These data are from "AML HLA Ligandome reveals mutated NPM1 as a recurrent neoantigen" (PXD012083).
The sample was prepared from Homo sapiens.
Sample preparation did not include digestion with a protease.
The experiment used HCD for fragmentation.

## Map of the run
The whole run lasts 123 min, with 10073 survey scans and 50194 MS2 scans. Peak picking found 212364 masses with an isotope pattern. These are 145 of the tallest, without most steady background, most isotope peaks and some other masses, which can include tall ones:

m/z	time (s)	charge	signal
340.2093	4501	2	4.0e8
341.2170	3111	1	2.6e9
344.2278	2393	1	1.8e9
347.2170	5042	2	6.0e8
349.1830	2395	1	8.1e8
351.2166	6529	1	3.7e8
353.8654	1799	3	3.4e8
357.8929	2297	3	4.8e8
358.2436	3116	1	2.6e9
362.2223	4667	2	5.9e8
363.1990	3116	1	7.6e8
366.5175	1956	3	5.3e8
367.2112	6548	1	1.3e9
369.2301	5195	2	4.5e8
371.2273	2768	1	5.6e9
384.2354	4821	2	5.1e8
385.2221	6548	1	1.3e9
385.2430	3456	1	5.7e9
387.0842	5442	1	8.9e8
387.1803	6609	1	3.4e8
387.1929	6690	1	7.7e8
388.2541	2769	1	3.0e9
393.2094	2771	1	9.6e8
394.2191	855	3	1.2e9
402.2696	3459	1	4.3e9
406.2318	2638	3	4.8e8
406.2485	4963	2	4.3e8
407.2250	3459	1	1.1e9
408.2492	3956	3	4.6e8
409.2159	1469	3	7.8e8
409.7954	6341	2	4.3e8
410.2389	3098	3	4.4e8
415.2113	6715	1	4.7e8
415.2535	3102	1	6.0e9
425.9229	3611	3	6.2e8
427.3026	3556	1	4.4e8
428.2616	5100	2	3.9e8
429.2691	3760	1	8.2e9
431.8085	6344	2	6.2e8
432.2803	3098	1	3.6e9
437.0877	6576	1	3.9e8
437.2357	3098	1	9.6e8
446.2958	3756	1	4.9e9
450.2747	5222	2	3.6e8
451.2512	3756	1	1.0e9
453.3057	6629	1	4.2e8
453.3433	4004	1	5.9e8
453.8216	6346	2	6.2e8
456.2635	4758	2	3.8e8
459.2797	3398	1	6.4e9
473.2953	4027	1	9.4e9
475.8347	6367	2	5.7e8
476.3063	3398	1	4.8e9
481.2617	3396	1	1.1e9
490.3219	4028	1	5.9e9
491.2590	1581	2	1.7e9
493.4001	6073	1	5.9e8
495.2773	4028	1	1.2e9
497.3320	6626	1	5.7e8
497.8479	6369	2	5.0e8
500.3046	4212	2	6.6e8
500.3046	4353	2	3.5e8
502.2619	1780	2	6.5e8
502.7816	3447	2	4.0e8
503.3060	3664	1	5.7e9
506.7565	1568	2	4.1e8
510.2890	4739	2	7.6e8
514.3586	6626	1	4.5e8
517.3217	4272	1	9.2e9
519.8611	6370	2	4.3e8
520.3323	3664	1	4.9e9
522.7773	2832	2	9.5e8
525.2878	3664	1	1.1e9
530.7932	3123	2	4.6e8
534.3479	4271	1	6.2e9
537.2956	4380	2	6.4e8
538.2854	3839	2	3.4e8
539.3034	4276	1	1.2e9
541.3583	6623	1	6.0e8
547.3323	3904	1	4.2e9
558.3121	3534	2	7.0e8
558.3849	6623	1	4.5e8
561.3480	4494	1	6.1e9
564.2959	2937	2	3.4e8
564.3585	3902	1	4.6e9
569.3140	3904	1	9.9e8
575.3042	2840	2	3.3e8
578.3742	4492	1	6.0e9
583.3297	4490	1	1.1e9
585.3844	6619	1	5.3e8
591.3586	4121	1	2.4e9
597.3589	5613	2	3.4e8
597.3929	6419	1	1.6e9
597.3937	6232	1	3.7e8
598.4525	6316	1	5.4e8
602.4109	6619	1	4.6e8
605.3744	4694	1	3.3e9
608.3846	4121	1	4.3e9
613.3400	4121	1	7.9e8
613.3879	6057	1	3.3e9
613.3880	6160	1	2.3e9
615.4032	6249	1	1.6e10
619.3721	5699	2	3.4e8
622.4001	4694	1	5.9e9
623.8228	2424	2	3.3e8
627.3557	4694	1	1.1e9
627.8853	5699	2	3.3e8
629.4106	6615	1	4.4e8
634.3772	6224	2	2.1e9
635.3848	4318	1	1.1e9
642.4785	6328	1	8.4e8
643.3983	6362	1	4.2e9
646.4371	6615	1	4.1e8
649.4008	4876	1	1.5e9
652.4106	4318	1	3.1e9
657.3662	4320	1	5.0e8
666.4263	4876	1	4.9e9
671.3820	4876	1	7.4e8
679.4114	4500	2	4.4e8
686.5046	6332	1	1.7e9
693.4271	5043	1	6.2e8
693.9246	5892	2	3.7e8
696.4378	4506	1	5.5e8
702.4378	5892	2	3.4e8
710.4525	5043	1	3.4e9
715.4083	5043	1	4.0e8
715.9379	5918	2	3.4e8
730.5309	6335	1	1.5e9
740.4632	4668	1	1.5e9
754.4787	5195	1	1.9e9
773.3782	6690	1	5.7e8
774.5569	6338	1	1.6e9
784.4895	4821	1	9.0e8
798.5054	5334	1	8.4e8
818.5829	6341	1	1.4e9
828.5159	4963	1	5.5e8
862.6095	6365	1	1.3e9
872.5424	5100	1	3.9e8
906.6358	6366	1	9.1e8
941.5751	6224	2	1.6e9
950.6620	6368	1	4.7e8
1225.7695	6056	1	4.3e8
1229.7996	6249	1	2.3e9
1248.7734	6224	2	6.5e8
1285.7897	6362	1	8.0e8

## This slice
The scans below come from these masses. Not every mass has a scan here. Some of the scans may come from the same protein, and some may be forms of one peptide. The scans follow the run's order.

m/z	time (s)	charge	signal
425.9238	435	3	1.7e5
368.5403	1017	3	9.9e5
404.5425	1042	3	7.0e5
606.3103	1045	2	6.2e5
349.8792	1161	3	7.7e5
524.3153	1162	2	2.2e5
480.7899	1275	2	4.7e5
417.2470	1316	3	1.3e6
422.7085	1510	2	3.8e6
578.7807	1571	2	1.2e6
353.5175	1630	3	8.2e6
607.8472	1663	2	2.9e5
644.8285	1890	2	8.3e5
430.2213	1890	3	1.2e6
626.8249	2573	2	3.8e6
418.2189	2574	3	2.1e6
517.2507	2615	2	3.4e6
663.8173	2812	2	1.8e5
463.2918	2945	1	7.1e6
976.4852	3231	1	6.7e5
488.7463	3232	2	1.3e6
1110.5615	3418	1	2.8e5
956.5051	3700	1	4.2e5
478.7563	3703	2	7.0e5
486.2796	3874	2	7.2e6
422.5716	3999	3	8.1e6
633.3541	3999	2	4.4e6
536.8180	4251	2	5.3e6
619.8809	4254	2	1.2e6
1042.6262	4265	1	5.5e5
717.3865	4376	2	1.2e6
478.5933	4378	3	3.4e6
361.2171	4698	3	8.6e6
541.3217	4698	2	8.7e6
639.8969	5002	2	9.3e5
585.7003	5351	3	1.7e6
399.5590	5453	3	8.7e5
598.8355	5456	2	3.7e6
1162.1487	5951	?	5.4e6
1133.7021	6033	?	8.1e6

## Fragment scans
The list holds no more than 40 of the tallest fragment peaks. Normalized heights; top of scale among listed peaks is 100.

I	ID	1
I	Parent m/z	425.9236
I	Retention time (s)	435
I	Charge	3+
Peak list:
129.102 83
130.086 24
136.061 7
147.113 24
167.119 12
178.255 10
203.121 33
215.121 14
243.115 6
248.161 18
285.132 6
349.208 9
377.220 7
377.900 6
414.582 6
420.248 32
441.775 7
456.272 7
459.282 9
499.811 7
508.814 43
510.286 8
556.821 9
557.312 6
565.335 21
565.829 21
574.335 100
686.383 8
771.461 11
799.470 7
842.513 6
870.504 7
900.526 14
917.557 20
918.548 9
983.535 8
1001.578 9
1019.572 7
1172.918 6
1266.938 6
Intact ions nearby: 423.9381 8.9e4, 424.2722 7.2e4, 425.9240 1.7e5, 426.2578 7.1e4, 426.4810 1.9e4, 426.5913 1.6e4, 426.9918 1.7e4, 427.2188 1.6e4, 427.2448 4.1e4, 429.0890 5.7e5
Top hit: KMVNGRKITTK
Reliability: secure, 99%
Not ruled out: none close
Protein: DnaJ homolog subfamily B member 6 (DNAJB6, O75190)
Peak assignments: 574.335 -> y10(2+) | 129.102 -> y1-H2O | 508.814 -> y9(2+) | 420.248 -> precursor-NH3(3+) | 147.113 -> y1 | 130.086 -> y1-NH3 | 565.335 -> b10(2+) | 565.829 -> y10-NH3(2+) | 917.557 -> y8 | 248.161 -> y2 | 900.526 -> y8-NH3 | 459.282 -> y8(2+) | 556.821 -> b10-NH3(2+) | 349.208 -> y3 | 686.383 -> b6 | 456.272 -> internal NGRK | 499.811 -> y9-H2O(2+) | 243.115 -> b2-NH3

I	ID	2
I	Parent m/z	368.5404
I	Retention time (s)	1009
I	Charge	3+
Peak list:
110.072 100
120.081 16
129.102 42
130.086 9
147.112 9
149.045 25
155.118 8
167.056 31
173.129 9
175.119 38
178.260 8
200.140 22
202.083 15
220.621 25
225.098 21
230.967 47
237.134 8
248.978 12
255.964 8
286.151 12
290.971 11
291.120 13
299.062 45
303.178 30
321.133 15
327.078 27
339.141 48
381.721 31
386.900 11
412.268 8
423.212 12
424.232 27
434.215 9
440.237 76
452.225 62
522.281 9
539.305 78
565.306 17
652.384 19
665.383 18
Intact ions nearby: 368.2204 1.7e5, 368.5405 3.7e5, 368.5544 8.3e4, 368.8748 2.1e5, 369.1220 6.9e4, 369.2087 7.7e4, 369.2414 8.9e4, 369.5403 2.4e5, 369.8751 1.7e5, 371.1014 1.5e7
Top hit: HSNLIVHQR
Reliability: probable, 90%
Not ruled out: none close
Protein: Zinc finger protein 134 (ZNF134, P52741)
Peak assignments: 110.072 -> Imm-H | 539.305 -> y4 | 440.237 -> y3 | 452.225 -> b4 | 339.141 -> b3 | 175.119 -> y1 | 303.178 -> y2 | 424.232 -> a4 | 220.621 -> y3(2+) | 225.098 -> b2 | 652.384 -> y5 | 565.306 -> b5 | 202.083 -> internal SN | 321.133 -> b3-H2O | 286.151 -> y2-NH3 | 423.212 -> y3-NH3 | 522.281 -> y4-NH3 | 434.215 -> b4-H2O | 237.134 -> internal VH

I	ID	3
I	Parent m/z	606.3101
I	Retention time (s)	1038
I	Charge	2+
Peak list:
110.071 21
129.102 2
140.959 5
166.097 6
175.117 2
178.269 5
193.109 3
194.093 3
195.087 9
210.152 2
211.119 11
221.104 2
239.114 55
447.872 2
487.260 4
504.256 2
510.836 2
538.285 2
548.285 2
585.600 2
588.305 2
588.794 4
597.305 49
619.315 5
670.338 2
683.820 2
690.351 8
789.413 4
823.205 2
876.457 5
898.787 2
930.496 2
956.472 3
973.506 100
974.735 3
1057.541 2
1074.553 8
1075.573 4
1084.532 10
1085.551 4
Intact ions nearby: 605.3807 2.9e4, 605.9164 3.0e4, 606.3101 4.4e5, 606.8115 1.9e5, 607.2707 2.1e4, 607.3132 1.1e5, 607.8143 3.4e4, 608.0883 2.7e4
Top hit: HTPSVAASSQAR
Reliability: secure, 99%
Not ruled out: none close
Protein: Dedicator of cytokinesis protein 8 (DOCK8, Q8NF50)
Peak assignments: 973.506 -> y10 | 239.114 -> b2 | 597.305 -> precursor-H2O(2+) | 110.071 -> Imm-H | 211.119 -> a2 | 1074.553 -> y11 | 690.351 -> y7 | 619.315 -> y6 | 876.457 -> y9 | 789.413 -> y8 | 487.260 -> y10(2+) | 956.472 -> y10-NH3 | 548.285 -> y5 | 175.117 -> y1 | 221.104 -> b2-H2O | 1057.541 -> y11-NH3 | 504.256 -> b5-H2O

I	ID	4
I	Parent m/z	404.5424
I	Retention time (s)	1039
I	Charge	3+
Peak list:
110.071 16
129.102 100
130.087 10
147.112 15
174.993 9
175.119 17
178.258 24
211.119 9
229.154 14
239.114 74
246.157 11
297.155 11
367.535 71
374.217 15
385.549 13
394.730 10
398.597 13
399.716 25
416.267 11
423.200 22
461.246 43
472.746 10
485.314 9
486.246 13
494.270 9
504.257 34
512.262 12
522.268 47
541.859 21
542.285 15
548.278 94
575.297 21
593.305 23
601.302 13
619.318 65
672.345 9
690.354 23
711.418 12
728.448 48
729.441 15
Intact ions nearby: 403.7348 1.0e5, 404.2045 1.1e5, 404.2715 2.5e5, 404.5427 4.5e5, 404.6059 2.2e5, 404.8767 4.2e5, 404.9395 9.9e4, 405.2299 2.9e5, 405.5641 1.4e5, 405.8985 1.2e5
The same neutral mass as scan 3, at another charge and at about the same time. Recurring here: scan 3's b2, y1, y5, y6 and y7.
Top hit: HTPSVAASSQAR
Reliability: secure, 99%
Not ruled out: none close
Protein: Dedicator of cytokinesis protein 8 (DOCK8, Q8NF50)
Peak assignments: 548.278 -> y5 | 239.114 -> b2 | 619.318 -> y6 | 522.268 -> b5 | 461.246 -> y4 | 504.257 -> b5-H2O | 690.354 -> y7 | 593.305 -> b6 | 423.200 -> b4 | 575.297 -> b6-H2O | 175.119 -> y1 | 110.071 -> Imm-H | 374.217 -> y3 | 601.302 -> y6-H2O | 246.157 -> y2 | 297.155 -> b6(2+) | 494.270 -> a5 | 672.345 -> y7-H2O | 211.119 -> a2

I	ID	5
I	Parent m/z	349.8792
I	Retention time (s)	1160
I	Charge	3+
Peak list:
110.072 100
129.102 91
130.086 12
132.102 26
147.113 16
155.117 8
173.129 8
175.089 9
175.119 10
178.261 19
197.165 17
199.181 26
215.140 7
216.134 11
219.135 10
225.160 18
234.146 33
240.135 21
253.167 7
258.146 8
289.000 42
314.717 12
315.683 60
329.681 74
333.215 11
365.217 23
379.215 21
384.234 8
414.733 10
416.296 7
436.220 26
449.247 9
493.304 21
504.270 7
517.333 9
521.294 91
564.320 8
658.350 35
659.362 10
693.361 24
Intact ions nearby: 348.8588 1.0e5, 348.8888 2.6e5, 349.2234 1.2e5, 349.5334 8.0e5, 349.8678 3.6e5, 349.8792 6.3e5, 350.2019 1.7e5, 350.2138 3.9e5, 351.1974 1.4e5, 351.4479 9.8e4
Top hit: KLIEKCVSK
Reliability: secure, 99%
Not ruled out: none close
Protein: Dolichol-phosphate mannosyltransferase subunit 1 (DPM1, O60762)
Peak assignments: 129.102 -> y1-H2O | 234.146 -> y2 | 436.220 -> y4 | 693.361 -> y6 | 225.160 -> b2-NH3 | 147.113 -> y1 | 130.086 -> y1-NH3 | 216.134 -> y2-H2O | 333.215 -> y3 | 564.320 -> y5

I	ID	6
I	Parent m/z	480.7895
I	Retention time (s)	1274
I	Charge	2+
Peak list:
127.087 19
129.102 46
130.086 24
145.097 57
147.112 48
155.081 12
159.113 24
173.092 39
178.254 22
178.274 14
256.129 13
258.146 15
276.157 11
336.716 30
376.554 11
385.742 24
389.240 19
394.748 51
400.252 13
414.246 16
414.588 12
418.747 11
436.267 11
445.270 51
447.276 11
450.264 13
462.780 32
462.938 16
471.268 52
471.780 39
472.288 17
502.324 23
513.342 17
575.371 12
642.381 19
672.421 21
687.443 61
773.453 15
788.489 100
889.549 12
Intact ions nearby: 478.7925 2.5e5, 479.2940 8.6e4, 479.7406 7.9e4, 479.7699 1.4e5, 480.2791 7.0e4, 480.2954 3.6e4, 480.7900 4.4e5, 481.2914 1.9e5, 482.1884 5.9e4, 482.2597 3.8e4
Top hit: ATTGKILEK
Reliability: secure, 99%
Not ruled out: none close
Protein: DDB1- and CUL4-associated factor 17 (DCAF17, Q5H9S7)
Peak assignments: 788.489 -> y7 | 687.443 -> y6 | 145.097 -> a2 | 445.270 -> y8(2+) | 394.748 -> y7(2+) | 147.112 -> y1 | 129.102 -> y1-H2O | 471.780 -> precursor-H2O(2+) | 173.092 -> b2 | 385.742 -> y7-H2O(2+) | 130.086 -> y1-NH3 | 502.324 -> y4 | 389.240 -> y3 | 258.146 -> y2-H2O | 256.129 -> b3-H2O | 155.081 -> b2-H2O | 889.549 -> y8 | 436.267 -> y8-H2O(2+) | 276.157 -> y2

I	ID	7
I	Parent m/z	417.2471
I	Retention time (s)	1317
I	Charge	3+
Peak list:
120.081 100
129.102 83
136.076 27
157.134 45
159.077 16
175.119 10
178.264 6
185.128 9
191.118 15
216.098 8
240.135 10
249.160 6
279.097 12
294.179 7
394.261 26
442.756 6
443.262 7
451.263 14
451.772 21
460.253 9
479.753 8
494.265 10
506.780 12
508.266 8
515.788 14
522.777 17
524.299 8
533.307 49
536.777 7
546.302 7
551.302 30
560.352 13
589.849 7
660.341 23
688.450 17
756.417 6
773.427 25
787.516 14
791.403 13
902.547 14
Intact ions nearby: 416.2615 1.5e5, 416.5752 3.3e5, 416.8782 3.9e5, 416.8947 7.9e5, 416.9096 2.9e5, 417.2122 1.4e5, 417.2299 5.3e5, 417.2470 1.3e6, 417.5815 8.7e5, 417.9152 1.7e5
Top hit: ALYDVKERKK
Reliability: secure, 98%
Not ruled out: none close
Protein: Dedicator of cytokinesis protein 8 (DOCK8, Q8NF50)
Peak assignments: 129.102 -> y1-H2O | 533.307 -> y8(2+) | 157.134 -> a2 | 136.076 -> Imm-Y | 394.261 -> y6(2+) | 451.772 -> y7(2+) | 688.450 -> y5 | 902.547 -> y7 | 787.516 -> y6 | 560.352 -> y4 | 185.128 -> b2 | 524.299 -> y8-H2O(2+) | 479.753 -> b8-NH3(2+) | 589.849 -> y9(2+) | 443.262 -> y7-NH3(2+)

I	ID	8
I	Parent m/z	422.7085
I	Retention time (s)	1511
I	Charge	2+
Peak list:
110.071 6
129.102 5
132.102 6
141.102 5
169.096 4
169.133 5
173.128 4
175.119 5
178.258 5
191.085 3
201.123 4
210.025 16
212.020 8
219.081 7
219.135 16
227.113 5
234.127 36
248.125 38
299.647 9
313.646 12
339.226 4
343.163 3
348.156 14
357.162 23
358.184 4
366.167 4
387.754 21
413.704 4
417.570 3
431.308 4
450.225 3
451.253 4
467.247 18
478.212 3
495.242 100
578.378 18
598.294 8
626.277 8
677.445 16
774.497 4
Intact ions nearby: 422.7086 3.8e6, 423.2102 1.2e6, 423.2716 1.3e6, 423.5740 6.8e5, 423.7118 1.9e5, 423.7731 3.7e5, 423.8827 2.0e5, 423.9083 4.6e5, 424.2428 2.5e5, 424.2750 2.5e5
Top hit: SRGGHMSL
Reliability: secure, 98%
Not ruled out: none close
Protein: WD repeat-containing protein 7 (WDR7, Q9Y4E6)
Peak assignments: 495.242 -> b5 | 248.125 -> b5(2+) | 357.162 -> b7(2+) | 467.247 -> a5 | 219.135 -> y2 | 348.156 -> b7-H2O(2+) | 313.646 -> b6(2+) | 626.277 -> b6 | 219.081 -> internal MS | 110.071 -> Imm-H | 132.102 -> y1 | 227.113 -> b2-NH3 | 201.123 -> y2-H2O | 358.184 -> b4 | 413.704 -> precursor-H2O(2+) | 478.212 -> b5-NH3 | 191.085 -> internal MS-CO

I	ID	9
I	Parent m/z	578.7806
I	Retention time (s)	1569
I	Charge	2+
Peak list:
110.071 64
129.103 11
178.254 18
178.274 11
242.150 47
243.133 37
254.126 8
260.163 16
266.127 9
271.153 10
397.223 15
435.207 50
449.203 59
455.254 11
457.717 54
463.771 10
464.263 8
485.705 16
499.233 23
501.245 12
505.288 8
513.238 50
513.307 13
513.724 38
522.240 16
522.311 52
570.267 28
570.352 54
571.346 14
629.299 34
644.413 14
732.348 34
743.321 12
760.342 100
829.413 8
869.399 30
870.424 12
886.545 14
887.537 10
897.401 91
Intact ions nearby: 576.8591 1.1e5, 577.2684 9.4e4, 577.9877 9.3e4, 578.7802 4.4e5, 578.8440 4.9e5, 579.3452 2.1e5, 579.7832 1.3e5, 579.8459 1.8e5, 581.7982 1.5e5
Top hit: RTNEQMHQL
Reliability: secure, 98%
Not ruled out: none close
Protein: Annexin A6 (ANXA6, P08133)
Peak assignments: 760.342 -> b6 | 897.401 -> b7 | 110.071 -> Imm-H | 449.203 -> b7(2+) | 513.238 -> b8(2+) | 242.150 -> y2-H2O | 243.133 -> y2-NH3 | 629.299 -> b5 | 732.348 -> a6 | 570.267 -> precursor-NH3(2+) | 260.163 -> y2 | 397.223 -> y3 | 501.245 -> b4 | 743.321 -> b6-NH3 | 266.127 -> internal HQ

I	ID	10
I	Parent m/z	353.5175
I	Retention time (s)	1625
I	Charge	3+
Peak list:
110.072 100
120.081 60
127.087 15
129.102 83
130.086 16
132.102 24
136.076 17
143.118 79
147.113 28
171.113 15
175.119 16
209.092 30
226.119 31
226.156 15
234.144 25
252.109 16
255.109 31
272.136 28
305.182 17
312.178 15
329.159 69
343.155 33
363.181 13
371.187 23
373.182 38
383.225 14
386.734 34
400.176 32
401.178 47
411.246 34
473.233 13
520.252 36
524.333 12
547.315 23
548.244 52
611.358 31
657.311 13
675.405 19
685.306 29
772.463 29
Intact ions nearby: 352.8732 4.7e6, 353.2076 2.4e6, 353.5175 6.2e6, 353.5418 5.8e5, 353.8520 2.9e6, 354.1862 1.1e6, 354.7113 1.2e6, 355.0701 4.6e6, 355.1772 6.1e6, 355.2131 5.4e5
Top hit: DREFHNKL
Reliability: secure, 99%
Not ruled out: none close
Protein: Protein LSM14 homolog A (LSM14A, Q8ND56)
Peak assignments: 110.072 -> Imm-H | 120.081 -> Imm-F | 548.244 -> b4 | 401.178 -> b3 | 373.182 -> a3 | 520.252 -> a4 | 343.155 -> b5(2+) | 400.176 -> b6(2+) | 255.109 -> b2-NH3 | 685.306 -> b5 | 272.136 -> b2 | 132.102 -> y1 | 657.311 -> a5

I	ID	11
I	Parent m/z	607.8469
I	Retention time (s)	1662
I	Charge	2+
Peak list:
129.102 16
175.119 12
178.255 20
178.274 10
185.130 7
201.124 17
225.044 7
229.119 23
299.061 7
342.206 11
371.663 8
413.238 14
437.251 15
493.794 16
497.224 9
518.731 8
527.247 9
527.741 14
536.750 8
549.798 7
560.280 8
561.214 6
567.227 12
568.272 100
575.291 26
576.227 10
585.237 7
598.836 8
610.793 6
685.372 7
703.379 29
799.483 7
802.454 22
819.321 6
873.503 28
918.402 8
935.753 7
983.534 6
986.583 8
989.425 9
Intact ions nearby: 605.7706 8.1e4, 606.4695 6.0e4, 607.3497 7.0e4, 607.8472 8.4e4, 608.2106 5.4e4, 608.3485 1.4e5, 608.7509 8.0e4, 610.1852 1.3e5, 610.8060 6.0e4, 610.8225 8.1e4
Top hit: EVIAVKSAQNR
Reliability: secure, 99%
Not ruled out: none close
Protein: DDB1- and CUL4-associated factor 17 (DCAF17, Q5H9S7)
Peak assignments: 703.379 -> y6 | 873.503 -> y8 | 575.291 -> y5 | 229.119 -> b2 | 802.454 -> y7 | 201.124 -> a2 | 493.794 -> y9(2+) | 437.251 -> y8(2+) | 413.238 -> b4 | 175.119 -> y1 | 342.206 -> b3 | 986.583 -> y9 | 598.836 -> precursor-H2O(2+) | 185.130 -> internal IA | 685.372 -> y6-H2O

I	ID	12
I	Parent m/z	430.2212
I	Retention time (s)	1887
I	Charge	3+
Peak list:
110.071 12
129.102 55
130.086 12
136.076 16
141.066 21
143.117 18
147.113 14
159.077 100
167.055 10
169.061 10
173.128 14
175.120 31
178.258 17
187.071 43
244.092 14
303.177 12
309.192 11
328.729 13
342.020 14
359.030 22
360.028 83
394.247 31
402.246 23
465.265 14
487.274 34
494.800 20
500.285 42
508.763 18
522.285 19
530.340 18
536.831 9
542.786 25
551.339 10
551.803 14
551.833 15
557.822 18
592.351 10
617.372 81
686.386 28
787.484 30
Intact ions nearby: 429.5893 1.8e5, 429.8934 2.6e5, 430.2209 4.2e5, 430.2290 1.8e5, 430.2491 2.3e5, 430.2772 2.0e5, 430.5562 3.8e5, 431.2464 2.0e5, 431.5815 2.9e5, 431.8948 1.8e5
Top hit: DAEGEGISKVQR
Reliability: secure, 99%
Not ruled out: none close
Protein: Dedicator of cytokinesis protein 8 (DOCK8, Q8NF50)
Peak assignments: 159.077 -> a2 | 617.372 -> y5 | 187.071 -> b2 | 487.274 -> y9(2+) | 175.120 -> y1 | 394.247 -> y7(2+) | 787.484 -> y7 | 542.786 -> y10-H2O(2+) | 402.246 -> y3 | 530.340 -> y4 | 551.803 -> y10(2+) | 244.092 -> internal GEG | 303.177 -> y2 | 309.192 -> y5(2+) | 169.061 -> b2-H2O

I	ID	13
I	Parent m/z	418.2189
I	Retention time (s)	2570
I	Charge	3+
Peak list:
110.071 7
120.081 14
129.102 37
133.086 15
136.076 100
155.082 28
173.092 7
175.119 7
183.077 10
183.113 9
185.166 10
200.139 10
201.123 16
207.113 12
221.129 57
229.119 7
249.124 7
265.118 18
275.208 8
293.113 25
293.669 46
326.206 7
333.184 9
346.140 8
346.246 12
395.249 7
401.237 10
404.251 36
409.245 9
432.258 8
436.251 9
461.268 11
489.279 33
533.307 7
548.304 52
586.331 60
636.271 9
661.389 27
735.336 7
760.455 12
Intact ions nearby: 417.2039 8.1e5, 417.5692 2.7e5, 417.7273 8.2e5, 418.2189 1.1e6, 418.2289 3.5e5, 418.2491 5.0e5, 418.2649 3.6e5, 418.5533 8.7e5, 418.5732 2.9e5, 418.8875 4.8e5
Top hit: EAYEVLSDAKK
Reliability: secure, 99%
Not ruled out: none close
Protein: DnaJ homolog subfamily B member 6 (DNAJB6, O75190) (or a close relative)
Peak assignments: 136.076 -> Imm-Y | 548.304 -> y5 | 129.102 -> y1-H2O | 661.389 -> y6 | 760.455 -> y7 | 346.246 -> y3 | 461.268 -> y4 | 183.077 -> b2-H2O | 436.251 -> y8-H2O(2+) | 275.208 -> y2 | 346.140 -> b3-H2O | 173.092 -> a2

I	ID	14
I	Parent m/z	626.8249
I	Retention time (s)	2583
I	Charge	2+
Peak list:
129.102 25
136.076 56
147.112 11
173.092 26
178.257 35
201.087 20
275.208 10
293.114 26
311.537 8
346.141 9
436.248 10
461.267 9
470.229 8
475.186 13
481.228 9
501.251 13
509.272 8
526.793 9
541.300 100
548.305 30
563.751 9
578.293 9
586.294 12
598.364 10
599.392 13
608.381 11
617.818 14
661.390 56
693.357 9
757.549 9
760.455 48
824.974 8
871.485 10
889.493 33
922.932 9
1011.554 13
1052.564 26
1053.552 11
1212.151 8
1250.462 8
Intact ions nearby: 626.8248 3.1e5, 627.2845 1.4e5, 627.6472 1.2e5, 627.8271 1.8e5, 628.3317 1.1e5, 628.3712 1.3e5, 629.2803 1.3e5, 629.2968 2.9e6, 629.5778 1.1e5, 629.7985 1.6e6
Same neutral mass as scan 13, at another charge and at about the same time. Shared peaks include that scan's y2, y4, y5, y6 and y7.
Top hit: EAYEVLSDAKK
Reliability: secure, 99%
Not ruled out: none close
Protein: DnaJ homolog subfamily B member 6 (DNAJB6, O75190) (or a close relative)
Peak assignments: 136.076 -> Imm-Y | 661.390 -> y6 | 760.455 -> y7 | 889.493 -> y8 | 548.305 -> y5 | 173.092 -> a2 | 1052.564 -> y9 | 293.114 -> internal YE | 129.102 -> y1-H2O | 201.087 -> b2 | 617.818 -> precursor-H2O(2+) | 475.186 -> b4-H2O | 147.112 -> y1 | 275.208 -> y2 | 871.485 -> y8-H2O | 436.248 -> y8-H2O(2+) | 346.141 -> b3-H2O | 461.267 -> y4 | 526.793 -> y9(2+)

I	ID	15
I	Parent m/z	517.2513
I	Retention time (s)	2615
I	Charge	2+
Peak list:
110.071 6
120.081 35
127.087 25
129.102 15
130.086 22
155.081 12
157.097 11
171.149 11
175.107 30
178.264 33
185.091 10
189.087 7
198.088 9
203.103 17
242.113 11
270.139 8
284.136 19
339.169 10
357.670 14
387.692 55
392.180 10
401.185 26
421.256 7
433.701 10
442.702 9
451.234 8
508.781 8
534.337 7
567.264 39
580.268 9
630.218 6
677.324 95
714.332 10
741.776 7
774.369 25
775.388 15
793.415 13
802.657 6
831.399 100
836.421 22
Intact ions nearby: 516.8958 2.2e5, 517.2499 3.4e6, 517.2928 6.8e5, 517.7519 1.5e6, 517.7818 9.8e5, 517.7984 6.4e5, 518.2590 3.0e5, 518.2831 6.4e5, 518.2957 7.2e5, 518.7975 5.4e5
Top hit: TTGPPEFER
Reliability: secure, 99%
Not ruled out: none close
Protein: Leukotriene C4 synthase (LTC4S, Q16873)
Peak assignments: 831.399 -> y7 | 677.324 -> y5 | 387.692 -> y6(2+) | 120.081 -> Imm-F | 175.107 -> a2 | 127.087 -> internal GP-CO | 774.369 -> y6 | 203.103 -> b2 | 155.081 -> internal GP | 242.113 -> b3-H2O | 339.169 -> y5(2+) | 185.091 -> b2-H2O | 580.268 -> y4 | 451.234 -> y3

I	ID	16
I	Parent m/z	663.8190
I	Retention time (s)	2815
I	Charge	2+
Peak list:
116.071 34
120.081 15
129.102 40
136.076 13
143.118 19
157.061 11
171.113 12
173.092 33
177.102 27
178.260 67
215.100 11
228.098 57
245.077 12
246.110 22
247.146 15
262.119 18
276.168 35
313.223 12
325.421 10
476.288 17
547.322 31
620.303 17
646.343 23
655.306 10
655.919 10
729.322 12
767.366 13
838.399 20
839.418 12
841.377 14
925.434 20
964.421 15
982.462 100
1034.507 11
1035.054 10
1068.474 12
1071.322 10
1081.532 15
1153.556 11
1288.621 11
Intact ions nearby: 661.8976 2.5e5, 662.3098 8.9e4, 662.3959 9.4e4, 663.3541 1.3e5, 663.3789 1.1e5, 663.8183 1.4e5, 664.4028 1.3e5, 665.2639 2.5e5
Top hit: SSAVGSAFTQDTR
Reliability: secure, 99%
Not ruled out: none close
Protein: Protein LSM14 homolog A (LSM14A, Q8ND56)
Peak assignments: 982.462 -> y9 | 228.098 -> b3-H2O | 276.168 -> y2 | 246.110 -> b3 | 925.434 -> y8 | 620.303 -> y5 | 1081.532 -> y10 | 120.081 -> Imm-F | 767.366 -> y6 | 157.061 -> b2-H2O | 655.306 -> precursor-NH3(2+)

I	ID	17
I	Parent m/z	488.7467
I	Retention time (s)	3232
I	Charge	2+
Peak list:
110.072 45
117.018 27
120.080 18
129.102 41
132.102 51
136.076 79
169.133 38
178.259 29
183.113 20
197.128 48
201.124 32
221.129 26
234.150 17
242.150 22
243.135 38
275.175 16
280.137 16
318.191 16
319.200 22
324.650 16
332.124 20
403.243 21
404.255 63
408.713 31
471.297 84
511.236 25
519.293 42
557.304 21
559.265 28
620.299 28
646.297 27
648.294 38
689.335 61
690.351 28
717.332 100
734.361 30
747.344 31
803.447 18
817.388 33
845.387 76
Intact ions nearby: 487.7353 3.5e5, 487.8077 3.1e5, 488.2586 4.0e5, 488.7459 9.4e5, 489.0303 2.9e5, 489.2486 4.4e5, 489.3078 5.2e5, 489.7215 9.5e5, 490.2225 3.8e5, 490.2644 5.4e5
Top hit: [Gln->pyro-Glu]-QGYARSAQL
Reliability: secure, 99%
Not ruled out: none close
Protein: Leukotriene C4 synthase (LTC4S, Q16873)
Peak assignments: 717.332 -> b7 | 136.076 -> Imm-Y | 845.387 -> b8 | 689.335 -> a7 | 132.102 -> y1 | 243.135 -> y2-NH3 | 559.265 -> b5 | 646.297 -> b6 | 242.150 -> y2-H2O | 557.304 -> y5-NH3 | 332.124 -> b3 | 280.137 -> b5(2+)

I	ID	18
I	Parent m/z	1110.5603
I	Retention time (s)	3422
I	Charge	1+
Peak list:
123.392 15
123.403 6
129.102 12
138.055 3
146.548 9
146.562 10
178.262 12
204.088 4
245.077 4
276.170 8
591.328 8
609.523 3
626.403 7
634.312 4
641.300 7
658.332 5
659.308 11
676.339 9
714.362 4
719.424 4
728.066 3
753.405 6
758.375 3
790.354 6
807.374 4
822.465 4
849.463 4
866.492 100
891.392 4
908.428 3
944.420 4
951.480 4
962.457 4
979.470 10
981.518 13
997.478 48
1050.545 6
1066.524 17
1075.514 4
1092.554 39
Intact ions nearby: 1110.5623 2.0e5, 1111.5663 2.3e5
Top hit: EDFKRMTAL
Reliability: secure, 99%
Not ruled out: none close
Protein: Carnitine O-palmitoyltransferase 1, liver isoform (CPT1A, P50416)
Peak assignments: 866.492 -> y7 | 1092.554 -> precursor-H2O | 981.518 -> y8 | 659.308 -> b5-NH3 | 979.470 -> b8 | 676.339 -> b5 | 591.328 -> y5 | 276.170 -> internal FK | 790.354 -> b6-NH3 | 658.332 -> b5-H2O | 849.463 -> y7-NH3 | 807.374 -> b6 | 719.424 -> y6 | 245.077 -> b2 | 908.428 -> b7

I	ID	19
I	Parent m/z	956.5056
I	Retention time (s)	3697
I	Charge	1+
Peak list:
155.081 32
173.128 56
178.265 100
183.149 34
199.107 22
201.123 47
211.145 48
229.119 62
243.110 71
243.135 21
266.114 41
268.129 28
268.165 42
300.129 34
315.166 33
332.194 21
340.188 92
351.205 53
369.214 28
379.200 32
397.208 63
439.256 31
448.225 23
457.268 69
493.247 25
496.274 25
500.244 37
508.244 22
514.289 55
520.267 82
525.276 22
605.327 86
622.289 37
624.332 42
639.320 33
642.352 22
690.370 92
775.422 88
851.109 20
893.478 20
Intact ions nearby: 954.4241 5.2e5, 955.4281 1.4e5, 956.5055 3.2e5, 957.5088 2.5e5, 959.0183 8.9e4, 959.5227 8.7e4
Top hit: TVNQGPLEV
Reliability: secure, 99%
Not ruled out: none close
Protein: Dedicator of cytokinesis protein 8 (DOCK8, Q8NF50) (or a close relative)
Peak assignments: 340.188 -> internal PLE | 457.268 -> y4 | 397.208 -> internal GPLE | 229.119 -> y2-H2O | 173.128 -> a2 | 514.289 -> y5 | 201.123 -> b2 | 624.332 -> y6-H2O | 268.165 -> internal GPL | 500.244 -> b5 | 300.129 -> internal NQG | 315.166 -> b3 | 439.256 -> y4-H2O | 496.274 -> y5-H2O | 642.352 -> y6

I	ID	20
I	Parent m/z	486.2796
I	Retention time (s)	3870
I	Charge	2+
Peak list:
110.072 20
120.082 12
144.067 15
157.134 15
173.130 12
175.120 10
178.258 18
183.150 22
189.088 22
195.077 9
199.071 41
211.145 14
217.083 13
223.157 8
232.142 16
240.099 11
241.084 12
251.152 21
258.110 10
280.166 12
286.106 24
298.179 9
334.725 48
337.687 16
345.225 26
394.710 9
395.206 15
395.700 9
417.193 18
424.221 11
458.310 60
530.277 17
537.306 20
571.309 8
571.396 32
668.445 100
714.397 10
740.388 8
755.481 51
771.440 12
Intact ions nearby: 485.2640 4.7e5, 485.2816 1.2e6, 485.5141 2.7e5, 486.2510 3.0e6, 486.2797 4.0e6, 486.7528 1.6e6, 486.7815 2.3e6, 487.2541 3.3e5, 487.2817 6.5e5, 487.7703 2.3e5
Top hit: DTSPLLLGR
Reliability: secure, 99%
Not ruled out: none close
Protein: TRAF-interacting protein with FHA domain-containing protein B (TIFAB, Q6ZNK6)
Peak assignments: 668.445 -> y6 | 458.310 -> y4 | 755.481 -> y7 | 334.725 -> y6(2+) | 199.071 -> b2-H2O | 571.396 -> y5 | 345.225 -> y3 | 286.106 -> b3-H2O | 189.088 -> a2 | 183.150 -> internal PL-CO | 232.142 -> y2 | 211.145 -> internal PL | 217.083 -> b2 | 280.166 -> internal SPL-H2O | 175.120 -> y1 | 298.179 -> internal SPL

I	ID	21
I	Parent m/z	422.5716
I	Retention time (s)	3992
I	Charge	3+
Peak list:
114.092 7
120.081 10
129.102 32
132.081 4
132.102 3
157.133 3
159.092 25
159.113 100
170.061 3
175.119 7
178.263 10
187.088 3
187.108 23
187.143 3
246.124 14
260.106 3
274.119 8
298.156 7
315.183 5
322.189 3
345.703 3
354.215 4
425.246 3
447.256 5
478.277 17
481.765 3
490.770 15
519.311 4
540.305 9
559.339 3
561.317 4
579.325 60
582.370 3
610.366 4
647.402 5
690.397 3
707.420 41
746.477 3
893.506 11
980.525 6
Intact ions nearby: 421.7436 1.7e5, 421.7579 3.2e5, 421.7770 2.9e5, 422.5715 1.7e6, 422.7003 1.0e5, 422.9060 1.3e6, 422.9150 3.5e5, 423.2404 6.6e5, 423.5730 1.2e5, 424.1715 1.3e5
Top hit: SVVSWKTGVFR
Reliability: secure, 99%
Not ruled out: none close
Protein: DNA dC->dU-editing enzyme APOBEC-3C (APOBEC3C, Q9NRW3)
Peak assignments: 159.113 -> a2 | 579.325 -> y5 | 707.420 -> y6 | 159.092 -> Imm-W | 187.108 -> b2 | 478.277 -> y4 | 490.770 -> y8(2+) | 246.124 -> internal SW-CO | 893.506 -> y7 | 120.081 -> Imm-F | 540.305 -> y9(2+) | 274.119 -> internal SW | 175.119 -> y1 | 980.525 -> y8 | 315.183 -> internal WK | 447.256 -> y7(2+) | 354.215 -> y6(2+) | 561.317 -> y5-H2O | 322.189 -> y2 | 481.765 -> y8-H2O(2+) | 690.397 -> y6-NH3 | 345.703 -> y6-NH3(2+)

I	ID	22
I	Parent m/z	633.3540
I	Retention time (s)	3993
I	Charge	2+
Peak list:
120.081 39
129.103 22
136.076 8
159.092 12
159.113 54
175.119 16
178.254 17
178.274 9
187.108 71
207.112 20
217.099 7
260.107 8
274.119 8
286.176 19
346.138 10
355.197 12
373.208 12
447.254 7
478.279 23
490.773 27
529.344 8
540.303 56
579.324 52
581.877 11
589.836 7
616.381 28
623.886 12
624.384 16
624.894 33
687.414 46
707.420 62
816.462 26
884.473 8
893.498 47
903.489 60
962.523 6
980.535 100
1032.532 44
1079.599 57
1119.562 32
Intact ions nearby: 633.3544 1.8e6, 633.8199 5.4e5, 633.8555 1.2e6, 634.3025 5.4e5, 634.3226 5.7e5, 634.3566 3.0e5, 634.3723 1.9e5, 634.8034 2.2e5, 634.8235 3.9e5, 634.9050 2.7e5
Same neutral mass as scan 21, at another charge and at about the same time. Recurring here: scan 21's y4, y5, y6, y7, y7(2+), y8, y8(2+) and y9(2+).
Top hit: SVVSWKTGVFR
Reliability: secure, 99%
Not ruled out: none close
Protein: DNA dC->dU-editing enzyme APOBEC-3C (APOBEC3C, Q9NRW3)
Peak assignments: 980.535 -> y8 | 187.108 -> b2 | 707.420 -> y6 | 1079.599 -> y9 | 540.303 -> y9(2+) | 159.113 -> a2 | 579.324 -> y5 | 893.498 -> y7 | 120.081 -> Imm-F | 490.773 -> y8(2+) | 478.279 -> y4 | 286.176 -> b3 | 175.119 -> y1 | 373.208 -> b4 | 355.197 -> b4-H2O | 159.092 -> Imm-W | 274.119 -> internal SW | 447.254 -> y7(2+) | 589.836 -> y10(2+) | 962.523 -> y8-H2O
Probable second peptide in the scan: FSESEASQILR/2 at m/z 633.82, with 529.344 -> y4 | 616.381 -> y5 | 687.414 -> y6 | 816.462 -> y7 | 903.489 -> y8 | 1032.532 -> y9 | 1119.562 -> y10

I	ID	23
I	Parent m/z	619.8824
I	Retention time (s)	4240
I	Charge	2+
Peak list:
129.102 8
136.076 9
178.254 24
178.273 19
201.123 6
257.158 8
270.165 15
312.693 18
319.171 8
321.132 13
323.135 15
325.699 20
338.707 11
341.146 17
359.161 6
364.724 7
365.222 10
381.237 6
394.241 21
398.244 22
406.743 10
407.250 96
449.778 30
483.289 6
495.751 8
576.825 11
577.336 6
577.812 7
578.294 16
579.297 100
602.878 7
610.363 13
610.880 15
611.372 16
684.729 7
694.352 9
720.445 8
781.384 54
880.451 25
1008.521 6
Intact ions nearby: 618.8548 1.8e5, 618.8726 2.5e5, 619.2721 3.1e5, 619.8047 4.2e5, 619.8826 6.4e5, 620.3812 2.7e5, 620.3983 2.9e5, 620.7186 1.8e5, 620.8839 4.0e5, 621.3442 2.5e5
Top hit: none found

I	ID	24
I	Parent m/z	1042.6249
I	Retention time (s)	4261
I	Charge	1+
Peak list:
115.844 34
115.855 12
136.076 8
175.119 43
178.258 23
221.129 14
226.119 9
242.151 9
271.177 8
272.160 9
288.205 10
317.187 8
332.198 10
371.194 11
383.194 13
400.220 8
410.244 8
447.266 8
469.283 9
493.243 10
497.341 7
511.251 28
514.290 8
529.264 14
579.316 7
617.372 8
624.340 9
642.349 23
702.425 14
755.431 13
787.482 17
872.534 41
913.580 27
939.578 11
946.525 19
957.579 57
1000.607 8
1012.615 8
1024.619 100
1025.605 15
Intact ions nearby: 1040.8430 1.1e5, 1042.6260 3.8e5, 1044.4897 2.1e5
Top hit: ELQSALLLR
Reliability: secure, 98%
Not ruled out: none close
Protein: Ubiquitin-conjugating enzyme E2 G1 (UBE2G1, P62253)
Peak assignments: 1024.619 -> precursor-H2O | 175.119 -> y1 | 511.251 -> b5-H2O | 913.580 -> y8 | 642.349 -> b6 | 1025.605 -> precursor-NH3 | 529.264 -> b5 | 755.431 -> b7 | 371.194 -> b3 | 288.205 -> y2 | 272.160 -> internal SAL | 624.340 -> b6-H2O | 242.151 -> internal LQ | 400.220 -> internal LQSA | 497.341 -> y4-NH3

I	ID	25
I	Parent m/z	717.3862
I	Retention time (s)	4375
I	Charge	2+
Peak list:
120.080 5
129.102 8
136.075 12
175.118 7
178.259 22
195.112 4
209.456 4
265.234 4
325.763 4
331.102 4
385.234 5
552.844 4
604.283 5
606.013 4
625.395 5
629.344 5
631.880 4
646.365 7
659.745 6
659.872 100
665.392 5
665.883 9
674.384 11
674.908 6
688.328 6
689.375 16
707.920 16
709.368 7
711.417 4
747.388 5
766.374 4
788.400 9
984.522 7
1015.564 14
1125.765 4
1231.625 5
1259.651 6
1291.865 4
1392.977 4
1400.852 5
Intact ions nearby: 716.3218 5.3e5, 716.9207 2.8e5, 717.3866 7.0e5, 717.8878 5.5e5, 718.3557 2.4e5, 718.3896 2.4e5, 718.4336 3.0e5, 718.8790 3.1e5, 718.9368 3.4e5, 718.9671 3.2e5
Top hit: DFRGQLAPVFQR
Reliability: probable, 95%
Not ruled out: none close
Protein: Conserved oligomeric Golgi complex subunit 8 (COG8, Q96MW5)
Peak assignments: 659.872 -> y11(2+) | 1015.564 -> y9 | 788.400 -> b7 | 175.118 -> y1 | 646.365 -> y5 | 984.522 -> b9 | 1259.651 -> b11 | 629.344 -> y5-NH3 | 120.080 -> Imm-F | 604.283 -> b5

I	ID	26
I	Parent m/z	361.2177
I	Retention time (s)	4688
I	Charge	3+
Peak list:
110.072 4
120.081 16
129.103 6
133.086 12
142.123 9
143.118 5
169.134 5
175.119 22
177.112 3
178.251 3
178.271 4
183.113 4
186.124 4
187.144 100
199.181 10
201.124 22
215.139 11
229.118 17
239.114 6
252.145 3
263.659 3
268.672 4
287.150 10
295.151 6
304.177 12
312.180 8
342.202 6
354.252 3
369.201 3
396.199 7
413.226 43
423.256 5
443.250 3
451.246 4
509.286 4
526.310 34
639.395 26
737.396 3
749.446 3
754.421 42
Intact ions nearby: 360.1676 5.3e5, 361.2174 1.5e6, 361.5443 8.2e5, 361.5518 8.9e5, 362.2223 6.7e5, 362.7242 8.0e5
Top hit: TIIDIITHR
Reliability: secure, 99%
Not ruled out: none close
Protein: Annexin A6 (ANXA6, P08133)
Peak assignments: 187.144 -> a2 | 413.226 -> y3 | 754.421 -> y6 | 526.310 -> y4 | 639.395 -> y5 | 201.124 -> internal ID-CO | 175.119 -> y1 | 229.118 -> internal ID | 215.139 -> b2 | 312.180 -> y2 | 396.199 -> y3-NH3 | 342.202 -> internal IID | 295.151 -> y2-NH3 | 239.114 -> internal TH | 110.072 -> Imm-H | 509.286 -> y4-NH3 | 443.250 -> b4 | 737.396 -> y6-NH3 | 252.145 -> y6(3+) | 369.201 -> y6-NH3(2+) | 263.659 -> y4(2+)

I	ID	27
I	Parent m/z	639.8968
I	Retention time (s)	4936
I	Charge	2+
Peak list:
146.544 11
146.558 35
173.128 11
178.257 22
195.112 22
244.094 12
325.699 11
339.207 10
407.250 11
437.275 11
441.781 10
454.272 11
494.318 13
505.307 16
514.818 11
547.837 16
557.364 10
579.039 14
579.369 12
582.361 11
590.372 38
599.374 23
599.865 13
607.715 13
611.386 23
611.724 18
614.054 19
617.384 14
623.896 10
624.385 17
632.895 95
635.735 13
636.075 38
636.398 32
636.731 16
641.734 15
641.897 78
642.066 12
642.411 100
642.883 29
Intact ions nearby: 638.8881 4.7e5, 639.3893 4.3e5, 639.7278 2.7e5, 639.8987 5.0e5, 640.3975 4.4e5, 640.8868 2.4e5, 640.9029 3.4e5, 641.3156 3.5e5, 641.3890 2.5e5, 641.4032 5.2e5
Top hit: no confident match

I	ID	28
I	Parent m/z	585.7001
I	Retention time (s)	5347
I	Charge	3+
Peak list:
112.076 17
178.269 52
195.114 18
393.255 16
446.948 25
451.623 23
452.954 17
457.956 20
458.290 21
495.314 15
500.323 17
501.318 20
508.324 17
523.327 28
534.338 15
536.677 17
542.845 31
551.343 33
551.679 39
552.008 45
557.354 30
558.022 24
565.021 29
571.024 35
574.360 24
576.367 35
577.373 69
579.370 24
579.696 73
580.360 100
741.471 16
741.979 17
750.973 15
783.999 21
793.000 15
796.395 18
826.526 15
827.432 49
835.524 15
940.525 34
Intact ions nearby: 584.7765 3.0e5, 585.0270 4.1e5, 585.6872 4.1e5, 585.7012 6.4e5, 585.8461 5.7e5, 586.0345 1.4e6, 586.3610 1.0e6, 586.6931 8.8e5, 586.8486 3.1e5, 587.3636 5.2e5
Top hit: no reliable match

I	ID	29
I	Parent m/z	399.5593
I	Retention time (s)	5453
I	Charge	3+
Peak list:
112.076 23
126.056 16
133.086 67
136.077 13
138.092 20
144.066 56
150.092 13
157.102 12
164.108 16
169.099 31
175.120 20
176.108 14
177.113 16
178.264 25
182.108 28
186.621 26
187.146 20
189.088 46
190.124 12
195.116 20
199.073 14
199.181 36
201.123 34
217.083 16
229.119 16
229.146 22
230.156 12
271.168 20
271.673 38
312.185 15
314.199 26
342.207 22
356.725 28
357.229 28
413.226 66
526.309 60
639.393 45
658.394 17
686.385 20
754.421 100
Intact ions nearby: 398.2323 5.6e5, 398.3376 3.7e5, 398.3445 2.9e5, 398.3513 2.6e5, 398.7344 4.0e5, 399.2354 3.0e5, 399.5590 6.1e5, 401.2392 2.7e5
Compared with scan 26, this peptide measures about 115.02 Da heavier. Recurring here: scan 26's y1, y3, y4, y5 and y6.
Top hit: DTIIDIITHR
Reliability: secure, 99%
Not ruled out: none close
Protein: Annexin A6 (ANXA6, P08133)
Peak assignments: 754.421 -> y6 | 413.226 -> y3 | 526.309 -> y4 | 189.088 -> a2 | 639.393 -> y5 | 175.120 -> y1 | 217.083 -> b2 | 199.073 -> b2-H2O

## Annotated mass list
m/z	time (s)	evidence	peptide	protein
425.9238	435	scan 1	KMVNGRKITTK	DNAJB6
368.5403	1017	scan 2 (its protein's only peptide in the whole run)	HSNLIVHQR	ZNF134 (rests on one peptide)
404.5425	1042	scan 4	HTPSVAASSQAR	DOCK8
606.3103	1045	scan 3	HTPSVAASSQAR	DOCK8
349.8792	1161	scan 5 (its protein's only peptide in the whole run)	KLIEKCVSK	DPM1 (rests on one peptide)
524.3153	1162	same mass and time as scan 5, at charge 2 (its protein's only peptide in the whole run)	KLIEKCVSK	DPM1 (rests on one peptide)
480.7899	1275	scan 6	ATTGKILEK	DCAF17
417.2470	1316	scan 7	ALYDVKERKK	DOCK8
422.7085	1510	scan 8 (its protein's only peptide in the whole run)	SRGGHMSL	WDR7 (rests on one peptide)
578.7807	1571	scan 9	RTNEQMHQL	ANXA6
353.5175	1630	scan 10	DREFHNKL	LSM14A
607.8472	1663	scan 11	EVIAVKSAQNR	DCAF17
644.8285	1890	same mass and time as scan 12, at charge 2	DAEGEGISKVQR	DOCK8
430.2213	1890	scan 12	DAEGEGISKVQR	DOCK8
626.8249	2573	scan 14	EAYEVLSDAKK	DNAJB6 (or a close relative)
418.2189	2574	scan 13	EAYEVLSDAKK	DNAJB6 (or a close relative)
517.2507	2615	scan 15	TTGPPEFER	LTC4S
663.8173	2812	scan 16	SSAVGSAFTQDTR	LSM14A
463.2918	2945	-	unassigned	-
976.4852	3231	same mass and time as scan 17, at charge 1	[Gln->pyro-Glu]-QGYARSAQL	LTC4S
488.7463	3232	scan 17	[Gln->pyro-Glu]-QGYARSAQL	LTC4S
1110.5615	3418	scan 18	EDFKRMTAL	CPT1A
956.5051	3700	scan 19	TVNQGPLEV	DOCK8 (or a close relative)
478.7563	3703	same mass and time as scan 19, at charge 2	TVNQGPLEV	DOCK8 (or a close relative)
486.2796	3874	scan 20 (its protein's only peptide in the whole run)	DTSPLLLGR	TIFAB (rests on one peptide)
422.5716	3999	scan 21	SVVSWKTGVFR	APOBEC3C
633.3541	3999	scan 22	SVVSWKTGVFR	APOBEC3C
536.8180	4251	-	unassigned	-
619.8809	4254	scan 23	unassigned	-
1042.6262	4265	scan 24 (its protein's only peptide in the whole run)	ELQSALLLR	UBE2G1 (rests on one peptide)
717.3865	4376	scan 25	DFRGQLAPVFQR	COG8
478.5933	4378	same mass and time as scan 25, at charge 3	DFRGQLAPVFQR	COG8
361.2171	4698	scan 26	TIIDIITHR	ANXA6
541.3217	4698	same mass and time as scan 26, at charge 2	TIIDIITHR	ANXA6
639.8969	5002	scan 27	unassigned	-
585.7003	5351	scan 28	unassigned	-
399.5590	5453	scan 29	DTIIDIITHR	ANXA6
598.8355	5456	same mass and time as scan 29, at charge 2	DTIIDIITHR	ANXA6
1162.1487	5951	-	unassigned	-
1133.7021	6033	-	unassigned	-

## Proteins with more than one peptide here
- Scans 1, 13 and 14: 2 peptides of DnaJ homolog subfamily B member 6 (DNAJB6, O75190). These scans cover residues 51-61 and 196-206 of its 326 residues. 1 of the peptides could also come from a close relative.
- Scans 3, 4, 7, 12 and 19: 4 peptides of Dedicator of cytokinesis protein 8 (DOCK8, Q8NF50). These scans cover residues 289-298, 319-330, 1172-1183 and 1984-1992 of its 2099 residues. 1 of the peptides could also come from a close relative.
- Scans 6 and 11: 2 peptides of DDB1- and CUL4-associated factor 17 (DCAF17, Q5H9S7). These scans cover residues 135-143 and 162-172 of its 520 residues.
- Scans 9, 26 and 29: 3 peptides of Annexin A6 (ANXA6, P08133). These scans cover residues 122-130 and 384-393 of its 673 residues.
- Scans 10 and 16: 2 peptides of Protein LSM14 homolog A (LSM14A, Q8ND56). These scans cover residues 159-171 and 311-318 of its 463 residues.
- Scans 15 and 17: 2 peptides of Leukotriene C4 synthase (LTC4S, Q16873). These scans cover residues 40-48 and 95-103 of its 150 residues.